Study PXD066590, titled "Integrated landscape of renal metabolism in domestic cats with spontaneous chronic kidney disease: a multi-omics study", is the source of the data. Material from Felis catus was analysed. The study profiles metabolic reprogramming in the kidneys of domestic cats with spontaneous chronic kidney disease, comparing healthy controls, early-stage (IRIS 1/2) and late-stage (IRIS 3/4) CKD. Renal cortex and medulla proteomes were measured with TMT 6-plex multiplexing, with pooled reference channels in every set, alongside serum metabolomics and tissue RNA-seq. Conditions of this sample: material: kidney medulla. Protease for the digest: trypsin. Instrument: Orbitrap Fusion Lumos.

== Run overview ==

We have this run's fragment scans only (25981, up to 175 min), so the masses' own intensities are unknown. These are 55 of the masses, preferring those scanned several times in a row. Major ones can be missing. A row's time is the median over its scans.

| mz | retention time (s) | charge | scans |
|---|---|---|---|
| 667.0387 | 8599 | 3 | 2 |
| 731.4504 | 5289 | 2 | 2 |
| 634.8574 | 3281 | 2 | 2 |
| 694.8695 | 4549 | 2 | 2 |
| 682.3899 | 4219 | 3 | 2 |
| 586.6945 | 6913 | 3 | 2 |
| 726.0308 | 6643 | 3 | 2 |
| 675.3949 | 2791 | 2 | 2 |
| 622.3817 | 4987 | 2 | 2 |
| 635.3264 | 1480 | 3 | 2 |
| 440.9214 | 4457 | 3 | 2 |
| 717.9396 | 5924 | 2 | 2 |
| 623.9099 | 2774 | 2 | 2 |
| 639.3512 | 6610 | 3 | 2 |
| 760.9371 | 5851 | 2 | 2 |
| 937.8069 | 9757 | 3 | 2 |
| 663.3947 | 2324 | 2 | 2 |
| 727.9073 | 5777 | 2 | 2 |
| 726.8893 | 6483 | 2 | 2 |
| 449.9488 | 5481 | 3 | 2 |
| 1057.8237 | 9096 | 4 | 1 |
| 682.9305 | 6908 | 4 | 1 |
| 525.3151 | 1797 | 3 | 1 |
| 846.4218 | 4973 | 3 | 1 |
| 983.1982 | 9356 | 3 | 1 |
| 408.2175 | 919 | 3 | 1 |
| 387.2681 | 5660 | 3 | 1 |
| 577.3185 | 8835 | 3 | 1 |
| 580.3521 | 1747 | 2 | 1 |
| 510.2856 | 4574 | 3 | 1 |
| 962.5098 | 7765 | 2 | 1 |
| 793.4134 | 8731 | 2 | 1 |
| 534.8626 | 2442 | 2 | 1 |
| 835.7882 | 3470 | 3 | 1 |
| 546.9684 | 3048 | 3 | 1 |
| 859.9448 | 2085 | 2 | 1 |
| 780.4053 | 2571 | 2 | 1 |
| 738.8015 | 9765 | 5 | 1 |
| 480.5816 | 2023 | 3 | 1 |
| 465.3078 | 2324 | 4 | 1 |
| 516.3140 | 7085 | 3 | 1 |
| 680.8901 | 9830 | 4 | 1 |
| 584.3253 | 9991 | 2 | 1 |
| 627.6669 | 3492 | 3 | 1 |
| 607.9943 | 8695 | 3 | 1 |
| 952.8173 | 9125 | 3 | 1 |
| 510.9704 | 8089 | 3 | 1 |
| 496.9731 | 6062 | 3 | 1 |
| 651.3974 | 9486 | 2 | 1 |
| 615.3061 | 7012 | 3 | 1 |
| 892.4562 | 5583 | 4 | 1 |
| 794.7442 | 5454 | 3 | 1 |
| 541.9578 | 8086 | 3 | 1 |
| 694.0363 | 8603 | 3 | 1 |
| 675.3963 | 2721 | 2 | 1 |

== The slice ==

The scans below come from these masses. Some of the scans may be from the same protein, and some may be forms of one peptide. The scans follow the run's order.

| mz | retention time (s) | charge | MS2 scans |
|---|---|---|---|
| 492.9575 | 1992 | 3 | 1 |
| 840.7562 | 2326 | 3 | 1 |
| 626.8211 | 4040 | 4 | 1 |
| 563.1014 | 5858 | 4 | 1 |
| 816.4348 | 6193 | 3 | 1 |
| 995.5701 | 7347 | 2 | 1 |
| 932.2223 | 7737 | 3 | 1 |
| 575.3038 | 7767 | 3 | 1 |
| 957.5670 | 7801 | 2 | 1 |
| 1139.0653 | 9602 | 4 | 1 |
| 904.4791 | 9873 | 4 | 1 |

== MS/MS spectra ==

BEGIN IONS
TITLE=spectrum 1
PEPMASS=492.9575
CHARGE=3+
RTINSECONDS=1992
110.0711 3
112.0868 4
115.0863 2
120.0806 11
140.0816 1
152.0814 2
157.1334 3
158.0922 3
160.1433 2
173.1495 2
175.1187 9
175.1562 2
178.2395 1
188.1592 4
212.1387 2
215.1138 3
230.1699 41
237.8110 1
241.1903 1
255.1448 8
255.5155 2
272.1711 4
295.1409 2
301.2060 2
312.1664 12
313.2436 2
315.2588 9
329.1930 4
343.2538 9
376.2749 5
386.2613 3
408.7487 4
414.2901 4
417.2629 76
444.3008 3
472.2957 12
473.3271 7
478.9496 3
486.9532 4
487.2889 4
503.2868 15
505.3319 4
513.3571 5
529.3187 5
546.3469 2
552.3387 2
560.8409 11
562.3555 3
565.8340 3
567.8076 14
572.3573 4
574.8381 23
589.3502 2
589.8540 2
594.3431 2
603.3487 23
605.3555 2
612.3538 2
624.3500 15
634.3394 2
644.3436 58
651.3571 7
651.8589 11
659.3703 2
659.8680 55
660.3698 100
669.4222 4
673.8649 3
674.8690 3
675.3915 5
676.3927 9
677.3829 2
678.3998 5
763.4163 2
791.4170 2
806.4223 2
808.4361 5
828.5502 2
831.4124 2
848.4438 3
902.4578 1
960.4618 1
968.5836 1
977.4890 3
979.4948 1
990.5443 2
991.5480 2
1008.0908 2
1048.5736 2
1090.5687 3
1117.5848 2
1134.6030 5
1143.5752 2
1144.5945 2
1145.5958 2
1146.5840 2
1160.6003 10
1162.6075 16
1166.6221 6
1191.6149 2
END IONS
Best hit: [TMT6plex]-IEGDFK[TMT6plex]GPR (0.99)
Source protein: PDZ domain-containing protein (AHNAK, A0ABI8ARC1)
Assigned peaks:
- 417.2629: y5++
- 644.3436: b4+
- 230.1699: tag ion
- 603.3487: b7++
- 574.8381: b6++
- 503.2868: y7++
- 567.8076: y8++
- 472.2957: b2+
- 312.1664: y3-NH3+
- 120.0806: F immonium
- 315.2588: a1+
- 175.1187: y1+
- 343.2538: b1+
- 255.1448: y2-NH3+
- 529.3187: b3+
- 1134.6030: y8+
- 669.4222: y4-NH3+
- 329.1930: y3+
- 487.2889: precursor-H2O+++ isotope
- 112.0868: R-NH3 immonium
- 408.7487: y5-NH3++
- 272.1711: y2+
- 505.3319: internal FK[TMT6plex]
- 486.9532: precursor-H2O+++
- 565.8340: b6-H2O++
- 158.0922: y1-NH3+
- 562.3555: internal FK[TMT6plex]G
- 444.3008: a2+
- 594.3431: b7-H2O++
- 791.4170: b5+
- 1117.5848: y8-NH3+
- 763.4163: a5+
- 677.3829: internal GDFK[TMT6plex]

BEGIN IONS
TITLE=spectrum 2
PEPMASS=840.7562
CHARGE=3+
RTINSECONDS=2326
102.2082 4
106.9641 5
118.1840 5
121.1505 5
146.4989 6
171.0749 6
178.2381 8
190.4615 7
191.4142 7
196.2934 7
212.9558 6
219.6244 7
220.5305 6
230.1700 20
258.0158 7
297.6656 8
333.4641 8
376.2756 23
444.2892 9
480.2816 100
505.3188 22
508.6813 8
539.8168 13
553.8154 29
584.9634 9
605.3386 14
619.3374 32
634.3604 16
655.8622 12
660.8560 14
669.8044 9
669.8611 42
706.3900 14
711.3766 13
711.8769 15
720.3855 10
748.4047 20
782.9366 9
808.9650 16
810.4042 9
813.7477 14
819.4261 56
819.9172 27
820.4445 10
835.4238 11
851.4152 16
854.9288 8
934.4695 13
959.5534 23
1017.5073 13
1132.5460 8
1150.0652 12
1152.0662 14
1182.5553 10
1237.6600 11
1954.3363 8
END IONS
Best hit: [TMT6plex]-K[TMT6plex]QEDFMTTM[Oxidation]DANEEK[TMT6plex] (0.99)
Source protein: Spectrin beta chain (SPTBN1, A0ABI7VRP5)
Assigned peaks:
- 480.2816: b4++
- 819.4261: precursor-CH4SO+++
- 669.8611: b7++
- 619.3374: b6++
- 553.8154: b5++
- 376.2756: y1+
- 959.5534: b4+
- 505.3188: y2+
- 230.1700: tag ion
- 748.4047: y4+
- 851.4152: b10++
- 634.3604: y3+
- 711.8769: b8-NH3++
- 660.8560: b7-H2O++
- 1017.5073: y7-CH4SO+
- 711.3766: b8-H2O++
- 934.4695: y6+
- 1237.6600: b6+
- 720.3855: b8++
- 1182.5553: y8+

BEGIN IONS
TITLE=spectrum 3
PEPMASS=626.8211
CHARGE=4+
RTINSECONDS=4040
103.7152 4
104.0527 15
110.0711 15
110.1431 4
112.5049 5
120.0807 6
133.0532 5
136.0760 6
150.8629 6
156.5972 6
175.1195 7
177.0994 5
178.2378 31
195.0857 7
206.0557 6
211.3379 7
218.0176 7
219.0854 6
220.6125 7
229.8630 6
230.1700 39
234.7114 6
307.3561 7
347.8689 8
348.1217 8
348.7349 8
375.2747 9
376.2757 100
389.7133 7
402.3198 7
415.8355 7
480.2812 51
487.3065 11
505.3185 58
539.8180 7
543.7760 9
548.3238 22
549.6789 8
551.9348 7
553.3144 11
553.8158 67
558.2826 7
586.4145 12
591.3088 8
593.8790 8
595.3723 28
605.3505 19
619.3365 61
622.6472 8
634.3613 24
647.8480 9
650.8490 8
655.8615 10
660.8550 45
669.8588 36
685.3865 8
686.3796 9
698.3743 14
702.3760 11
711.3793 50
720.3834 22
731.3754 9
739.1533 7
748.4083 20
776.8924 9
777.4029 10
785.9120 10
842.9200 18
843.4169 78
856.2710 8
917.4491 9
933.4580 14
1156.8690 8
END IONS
Relative to scan 2, the neutral mass is about 15.99 Da lighter. Shared peaks include that scan's b5++, b6++, b7++, b8++, y1+, y2+, y3+ and y4+. Moved by the same mass, divided by the ion's charge: that scan's b10++ to 843.4169.
Best hit: [TMT6plex]-K[TMT6plex]QEDFMTTMDANEEK[TMT6plex] (0.99)
Source protein: Spectrin beta chain (SPTBN1, A0ABI7VRP5)
Assigned peaks:
- 376.2757: y1+
- 843.4169: b10++
- 553.8158: b5++
- 619.3365: b6++
- 505.3185: y2+
- 480.2812: b4++
- 711.3793: b8-H2O++
- 660.8550: b7-H2O++
- 230.1700: tag ion
- 669.8588: b7++
- 634.3613: y3+
- 720.3834: b8++
- 748.4083: y4+
- 104.0527: M immonium
- 487.3065: y2-H2O+
- 917.4491: y6-NH3+
- 776.8924: b9-H2O++
- 731.3754: y4-NH3+
- 348.1217: internal TMD
- 120.0807: F immonium

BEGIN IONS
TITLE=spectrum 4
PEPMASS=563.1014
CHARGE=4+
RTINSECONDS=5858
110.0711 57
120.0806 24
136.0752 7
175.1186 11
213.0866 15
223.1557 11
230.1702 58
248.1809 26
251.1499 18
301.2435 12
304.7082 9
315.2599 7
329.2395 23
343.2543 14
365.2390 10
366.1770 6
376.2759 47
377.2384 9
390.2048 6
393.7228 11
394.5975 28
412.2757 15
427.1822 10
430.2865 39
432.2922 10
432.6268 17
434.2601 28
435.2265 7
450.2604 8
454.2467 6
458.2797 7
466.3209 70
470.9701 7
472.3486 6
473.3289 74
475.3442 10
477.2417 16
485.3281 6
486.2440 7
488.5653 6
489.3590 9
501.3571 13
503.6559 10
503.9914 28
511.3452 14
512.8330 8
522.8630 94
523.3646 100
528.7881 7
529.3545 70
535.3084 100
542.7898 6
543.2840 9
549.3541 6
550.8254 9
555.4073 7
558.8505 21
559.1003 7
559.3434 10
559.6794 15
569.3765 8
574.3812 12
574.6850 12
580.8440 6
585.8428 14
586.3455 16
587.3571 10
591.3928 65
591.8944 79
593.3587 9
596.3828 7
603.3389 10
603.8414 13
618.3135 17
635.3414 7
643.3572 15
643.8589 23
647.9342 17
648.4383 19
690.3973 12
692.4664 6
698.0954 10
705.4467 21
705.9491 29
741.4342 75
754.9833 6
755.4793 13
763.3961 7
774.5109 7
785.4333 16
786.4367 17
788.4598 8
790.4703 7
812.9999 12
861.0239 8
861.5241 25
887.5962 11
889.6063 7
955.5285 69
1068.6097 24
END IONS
Best hit: [TMT6plex]-VTVPDVDLHLK[TMT6plex]TPK[TMT6plex] (0.99)
Source protein: PDZ domain-containing protein (AHNAK, A0ABI8ARC1)
Assigned peaks:
- 523.3646: y5++ isotope
- 522.8630: y5++
- 591.8944: y6++ isotope
- 741.4342: b5+
- 473.3289: y2+
- 466.3209: y4++
- 529.3545: b3+
- 955.5285: b7+
- 591.3928: y6++
- 230.1702: tag ion
- 110.0711: H immonium
- 376.2759: y1+
- 430.2865: b2+
- 705.9491: y8++ isotope
- 394.5975: y6+++
- 1068.6097: b8+
- 329.2395: b1+
- 705.4467: y8++
- 558.8505: precursor-NH3++++
- 648.4383: y7++ isotope
- 251.1499: internal LH
- 647.9342: y7++
- 412.2757: b2-H2O+
- 213.0866: internal PD
- 559.6794: b11+++ isotope
- 511.3452: b3-H2O+
- 603.8414: b9++ isotope
- 501.3571: a3+
- 574.3812: y3+
- 301.2435: a1+
- 223.1557: internal LH-CO
- 559.3434: b11+++
- 503.6559: y9+++
- 427.1822: internal PDVD
- 432.2922: y7+++
- 603.3389: b9++
- 861.0239: y11++
- 559.1003: precursor-NH3++++ isotope
- 754.9833: y9++
- 366.1770: internal DLH

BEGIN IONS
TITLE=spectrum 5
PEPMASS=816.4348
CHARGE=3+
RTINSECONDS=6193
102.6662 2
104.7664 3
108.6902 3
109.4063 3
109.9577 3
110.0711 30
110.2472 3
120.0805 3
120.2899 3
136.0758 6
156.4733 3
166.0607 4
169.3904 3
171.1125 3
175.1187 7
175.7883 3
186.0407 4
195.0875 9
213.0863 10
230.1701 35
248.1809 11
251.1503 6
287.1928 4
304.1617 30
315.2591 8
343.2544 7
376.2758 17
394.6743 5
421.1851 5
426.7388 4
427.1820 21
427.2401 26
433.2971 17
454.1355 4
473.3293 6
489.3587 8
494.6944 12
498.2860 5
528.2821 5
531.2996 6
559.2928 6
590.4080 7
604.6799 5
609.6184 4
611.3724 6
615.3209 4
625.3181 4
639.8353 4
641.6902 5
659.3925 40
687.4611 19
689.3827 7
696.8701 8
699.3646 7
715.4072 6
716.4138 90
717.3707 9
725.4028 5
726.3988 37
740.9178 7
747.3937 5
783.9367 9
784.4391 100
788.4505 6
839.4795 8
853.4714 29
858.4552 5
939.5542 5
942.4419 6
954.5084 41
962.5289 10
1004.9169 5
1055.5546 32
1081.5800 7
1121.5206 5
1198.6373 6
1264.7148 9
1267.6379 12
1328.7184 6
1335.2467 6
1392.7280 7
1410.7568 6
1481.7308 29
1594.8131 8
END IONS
Best hit: [TMT6plex]-GPNLDIDTPDVDIHGPEGK[TMT6plex] (0.99)
Source protein: PDZ domain-containing protein (AHNAK, A0ABI8ARC1)
Assigned peaks:
- 716.4138: y5+
- 954.5084: b7+
- 659.3925: y4+
- 726.3988: b5+
- 230.1701: tag ion
- 1055.5546: b8+
- 110.0711: H immonium
- 1481.7308: b12+
- 853.4714: y6+
- 427.2401: y6++
- 427.1820: internal PDVD
- 433.2971: y2+
- 376.2758: y1+
- 1267.6379: b10+
- 213.0863: internal PD
- 195.0875: internal HG
- 839.4795: b6+
- 696.8701: y11++
- 1594.8131: b13+
- 1392.7280: y11+
- 1081.5800: y8+
- 251.1503: internal IH
- 611.3724: b4+
- 421.1851: internal HGPE
- 498.2860: b3+
- 747.3937: y12++
- 639.8353: y10-NH3++
- 287.1928: b1+

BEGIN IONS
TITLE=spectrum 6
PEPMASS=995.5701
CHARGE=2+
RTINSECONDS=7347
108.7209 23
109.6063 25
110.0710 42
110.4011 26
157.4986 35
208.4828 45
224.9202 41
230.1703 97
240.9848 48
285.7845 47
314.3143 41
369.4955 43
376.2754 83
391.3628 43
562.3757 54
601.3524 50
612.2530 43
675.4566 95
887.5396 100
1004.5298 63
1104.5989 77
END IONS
Best hit: [TMT6plex]-GSGIGFQGAVPDISVK[TMT6plex] (0.90)
Source protein: PDZ domain-containing protein (AHNAK, A0ABI8ARC1)
Assigned peaks:
- 887.5396: y6+
- 230.1703: tag ion
- 675.4566: y4+
- 376.2754: y1+
- 1004.5298: b9+
- 562.3757: y3+
- 601.3524: b5+

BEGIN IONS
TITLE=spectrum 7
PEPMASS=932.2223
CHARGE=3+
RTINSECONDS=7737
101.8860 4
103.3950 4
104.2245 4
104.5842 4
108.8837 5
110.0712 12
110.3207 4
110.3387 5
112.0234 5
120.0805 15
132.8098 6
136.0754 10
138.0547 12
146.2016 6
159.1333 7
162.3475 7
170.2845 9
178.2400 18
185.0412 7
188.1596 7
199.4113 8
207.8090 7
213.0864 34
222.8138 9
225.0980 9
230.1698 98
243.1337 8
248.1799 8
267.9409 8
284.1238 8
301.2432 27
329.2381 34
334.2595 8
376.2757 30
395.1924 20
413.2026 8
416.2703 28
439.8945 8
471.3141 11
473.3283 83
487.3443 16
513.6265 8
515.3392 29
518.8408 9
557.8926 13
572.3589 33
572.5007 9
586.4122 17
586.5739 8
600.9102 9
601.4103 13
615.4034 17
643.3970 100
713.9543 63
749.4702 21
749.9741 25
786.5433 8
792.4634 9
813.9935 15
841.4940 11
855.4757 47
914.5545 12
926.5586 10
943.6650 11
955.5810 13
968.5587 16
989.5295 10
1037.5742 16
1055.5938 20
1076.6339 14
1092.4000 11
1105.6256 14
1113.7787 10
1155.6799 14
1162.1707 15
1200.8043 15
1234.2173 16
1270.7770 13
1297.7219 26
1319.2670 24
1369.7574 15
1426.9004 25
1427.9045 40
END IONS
Best hit: [TMT6plex]-VSVGAPDLSLEAPESGIK[TMT6plex]LPK[TMT6plex] (0.99)
Source protein: PDZ domain-containing protein (AHNAK, A0ABI8ARC1)
Assigned peaks:
- 643.3970: b5+
- 230.1698: tag ion
- 473.3283: y2+
- 713.9543: y9++
- 855.4757: b7+
- 1427.9045: y9+ isotope
- 329.2381: b1+
- 213.0864: internal PD
- 572.3589: b4+
- 376.2757: y1+
- 515.3392: b3+
- 416.2703: b2+
- 301.2432: a1+
- 1297.7219: b11+
- 1426.9004: y9+
- 749.9741: y10++ isotope
- 749.4702: y10++
- 1055.5938: b9+
- 586.4122: y3+
- 615.4034: a5+
- 968.5587: b8+
- 487.3443: a3+
- 1037.5742: b9-H2O+
- 1200.8043: y7+
- 813.9935: y11++
- 1076.6339: y16++
- 601.4103: y7++ isotope
- 841.4940: internal PESGIK[TMT6plex]
- 943.6650: y4+
- 1113.7787: y6+
- 600.9102: y7++
- 284.1238: internal APD
- 413.2026: internal PDLS
- 243.1337: internal LE

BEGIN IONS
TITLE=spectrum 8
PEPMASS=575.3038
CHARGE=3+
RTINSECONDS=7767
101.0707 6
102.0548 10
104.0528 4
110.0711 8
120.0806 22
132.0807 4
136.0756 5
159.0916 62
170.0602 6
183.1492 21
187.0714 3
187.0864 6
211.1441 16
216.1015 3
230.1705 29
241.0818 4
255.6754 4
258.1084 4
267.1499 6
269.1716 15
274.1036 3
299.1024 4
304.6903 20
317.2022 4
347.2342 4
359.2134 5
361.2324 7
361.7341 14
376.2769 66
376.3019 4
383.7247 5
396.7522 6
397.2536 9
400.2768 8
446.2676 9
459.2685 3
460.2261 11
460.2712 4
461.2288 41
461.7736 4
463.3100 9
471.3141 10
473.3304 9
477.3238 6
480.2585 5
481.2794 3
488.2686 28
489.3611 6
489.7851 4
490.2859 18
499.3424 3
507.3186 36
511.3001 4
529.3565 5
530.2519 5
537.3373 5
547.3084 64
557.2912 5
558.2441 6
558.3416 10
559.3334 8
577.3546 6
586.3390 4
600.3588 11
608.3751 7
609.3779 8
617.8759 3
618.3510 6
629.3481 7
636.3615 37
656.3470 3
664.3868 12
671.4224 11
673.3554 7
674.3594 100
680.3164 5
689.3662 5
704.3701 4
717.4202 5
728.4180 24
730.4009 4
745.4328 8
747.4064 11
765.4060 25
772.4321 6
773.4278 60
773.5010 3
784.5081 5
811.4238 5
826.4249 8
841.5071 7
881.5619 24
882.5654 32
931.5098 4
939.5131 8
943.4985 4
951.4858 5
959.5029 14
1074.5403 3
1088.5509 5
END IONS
Best hit: [TMT6plex]-EISDVWEEMK[TMT6plex] (0.99)
Source protein: Spectrin beta chain (SPTBN1, A0ABI7VRP5)
Assigned peaks:
- 674.3594: b4+
- 376.2769: y1+
- 159.0916: W immonium
- 773.4278: b5+
- 636.3615: y3+
- 507.3186: y2+
- 230.1705: tag ion
- 765.4060: y4+
- 959.5029: b6+
- 102.0548: E immonium
- 745.4328: a5+
- 559.3334: b3+
- 618.3510: y3-H2O+
- 359.2134: b1+
- 1088.5509: b7+
- 951.4858: y5+
- 931.5098: a6+
- 104.0528: M immonium
- 656.3470: b4-H2O+

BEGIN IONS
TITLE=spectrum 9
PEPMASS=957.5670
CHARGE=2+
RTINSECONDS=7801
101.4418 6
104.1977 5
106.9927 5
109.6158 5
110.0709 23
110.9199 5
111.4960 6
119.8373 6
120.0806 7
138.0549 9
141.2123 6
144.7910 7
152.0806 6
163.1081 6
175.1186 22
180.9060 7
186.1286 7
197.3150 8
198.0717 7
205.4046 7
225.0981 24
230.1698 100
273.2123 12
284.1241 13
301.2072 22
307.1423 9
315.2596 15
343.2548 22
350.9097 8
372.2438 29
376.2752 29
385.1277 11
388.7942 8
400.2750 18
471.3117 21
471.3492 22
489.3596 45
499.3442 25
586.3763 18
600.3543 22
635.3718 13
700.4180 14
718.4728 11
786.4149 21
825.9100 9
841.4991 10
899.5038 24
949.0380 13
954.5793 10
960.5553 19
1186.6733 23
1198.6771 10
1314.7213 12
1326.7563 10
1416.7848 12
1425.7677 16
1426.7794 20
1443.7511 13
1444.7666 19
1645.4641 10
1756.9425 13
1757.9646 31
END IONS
Best hit: [TMT6plex]-IGVSGPTLGGELDLK[TMT6plex] (0.99)
Source protein: PDZ domain-containing protein (AHNAK, A0ABI8ARC1)
Assigned peaks:
- 230.1698: tag ion
- 489.3596: y2+
- 376.2752: y1+
- 499.3442: b3+
- 471.3492: a3+
- 343.2548: b1+
- 1426.7794: b13+ isotope
- 960.5553: y7+
- 400.2750: b2+
- 586.3763: b4+
- 1425.7677: b13+
- 315.2596: a1+
- 841.4991: b7+
- 954.5793: b8+

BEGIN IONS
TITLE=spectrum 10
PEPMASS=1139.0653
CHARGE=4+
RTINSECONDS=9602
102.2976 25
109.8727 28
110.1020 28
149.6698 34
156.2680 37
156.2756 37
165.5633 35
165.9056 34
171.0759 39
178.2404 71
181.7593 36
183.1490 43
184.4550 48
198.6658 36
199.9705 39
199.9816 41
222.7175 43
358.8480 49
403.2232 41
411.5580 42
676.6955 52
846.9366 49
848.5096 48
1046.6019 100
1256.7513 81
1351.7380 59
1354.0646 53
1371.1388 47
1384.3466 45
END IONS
Best hit: [TMT6plex]-ALALTGNQGIEAAMDWLMEHEDDPDVDEPLPTPLGHVLGR as its M+1 isotope (0.60)
Source protein: UBX domain protein 1 (UBXN1, A0ABI8ARQ3), if the peptide is right
Assigned peaks:
- 1046.6019: y10+
- 1256.7513: y12+
- 1351.7380: b12-NH3+
- 848.5096: y8+
- 1371.1388: b23++

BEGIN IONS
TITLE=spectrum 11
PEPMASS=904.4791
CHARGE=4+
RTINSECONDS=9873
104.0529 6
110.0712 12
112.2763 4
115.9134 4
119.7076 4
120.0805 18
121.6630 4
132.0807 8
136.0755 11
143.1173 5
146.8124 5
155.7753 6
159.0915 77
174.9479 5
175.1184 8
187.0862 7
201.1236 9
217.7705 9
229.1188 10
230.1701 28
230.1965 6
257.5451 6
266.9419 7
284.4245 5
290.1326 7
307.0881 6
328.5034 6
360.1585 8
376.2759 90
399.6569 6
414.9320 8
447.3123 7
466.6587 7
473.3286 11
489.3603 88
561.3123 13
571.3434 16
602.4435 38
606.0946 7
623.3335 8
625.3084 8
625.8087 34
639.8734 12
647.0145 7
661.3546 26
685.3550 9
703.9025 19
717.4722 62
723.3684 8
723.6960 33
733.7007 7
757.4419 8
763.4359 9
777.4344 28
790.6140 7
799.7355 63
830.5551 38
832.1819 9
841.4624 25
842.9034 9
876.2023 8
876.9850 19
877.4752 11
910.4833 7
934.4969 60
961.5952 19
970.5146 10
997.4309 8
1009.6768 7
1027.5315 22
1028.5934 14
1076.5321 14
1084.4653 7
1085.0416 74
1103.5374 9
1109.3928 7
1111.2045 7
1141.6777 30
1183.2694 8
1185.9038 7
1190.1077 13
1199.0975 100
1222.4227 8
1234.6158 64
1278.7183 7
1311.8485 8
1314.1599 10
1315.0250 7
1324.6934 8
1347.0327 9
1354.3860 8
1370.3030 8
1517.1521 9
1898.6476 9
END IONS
Best hit: [TMT6plex]-RLEEASLLHQFQADADDIDAWMLDILK[TMT6plex] (0.99)
Source protein: Spectrin beta chain (SPTBN1, A0ABI7VRP5)
Assigned peaks:
- 1199.0975: b19++
- 376.2759: y1+
- 489.3603: y2+
- 159.0915: W immonium
- 1085.0416: b17++
- 1234.6158: b20++
- 799.7355: b19+++
- 717.4722: y4+
- 934.4969: b14++
- 830.5551: y5+
- 602.4435: y3+
- 723.6960: b17+++
- 1141.6777: b8+
- 230.1701: tag ion
- 777.4344: b11++
- 841.4624: b12++
- 1027.5315: b16++
- 876.9850: b13++
- 961.5952: y6+
- 703.9025: b10++
- 120.0805: F immonium
- 571.3434: b8++
- 1076.5321: b17-NH3++
- 1028.5934: b7+
- 561.3123: b12+++
- 110.0712: H immonium
- 639.8734: b9++
- 229.1188: internal DI
- 685.3550: b16+++
- 201.1236: internal SL
- 757.4419: b4+
- 623.3335: b14+++
- 360.1585: internal MLD
- 647.0145: b15+++
- 104.0529: M immonium

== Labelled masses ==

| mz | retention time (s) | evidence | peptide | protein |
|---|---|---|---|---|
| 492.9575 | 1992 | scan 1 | [TMT6plex]-IEGDFK[TMT6plex]GPR | AHNAK |
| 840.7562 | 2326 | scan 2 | [TMT6plex]-K[TMT6plex]QEDFMTTM[Oxidation]DANEEK[TMT6plex] | SPTBN1 |
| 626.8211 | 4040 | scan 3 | [TMT6plex]-K[TMT6plex]QEDFMTTMDANEEK[TMT6plex] | SPTBN1 |
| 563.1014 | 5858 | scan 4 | [TMT6plex]-VTVPDVDLHLK[TMT6plex]TPK[TMT6plex] | AHNAK |
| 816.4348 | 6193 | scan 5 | [TMT6plex]-GPNLDIDTPDVDIHGPEGK[TMT6plex] | AHNAK |
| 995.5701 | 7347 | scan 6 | [TMT6plex]-GSGIGFQGAVPDISVK[TMT6plex] | AHNAK |
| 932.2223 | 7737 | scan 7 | [TMT6plex]-VSVGAPDLSLEAPESGIK[TMT6plex]LPK[TMT6plex] | AHNAK |
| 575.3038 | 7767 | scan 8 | [TMT6plex]-EISDVWEEMK[TMT6plex] | SPTBN1 |
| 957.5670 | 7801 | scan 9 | [TMT6plex]-IGVSGPTLGGELDLK[TMT6plex] | AHNAK |
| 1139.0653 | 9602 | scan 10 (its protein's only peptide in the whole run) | [TMT6plex]-ALALTGNQGIEAAMDWLMEHEDDPDVDEPLPTPLGHVLGR as its M+1 isotope (uncertain) | UBXN1, if the peptide is right (rests on one peptide) |
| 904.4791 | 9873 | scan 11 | [TMT6plex]-RLEEASLLHQFQADADDIDAWMLDILK[TMT6plex] | SPTBN1 |

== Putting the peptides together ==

- Scans 1, 4, 5, 6, 7 and 9: 6 peptides of PDZ domain-containing protein (AHNAK, A0ABI8ARC1). These scans cover residues 4544-4562, 4775-4803, 5014-5022, 5245-5265 and 5399-5414 of its 5751 residues.
- Scans 2, 3, 8 and 11: 3 peptides of Spectrin beta chain (SPTBN1, A0ABI7VRP5). These scans cover residues 726-752, 1026-1035 and 1197-1211 of its 2351 residues.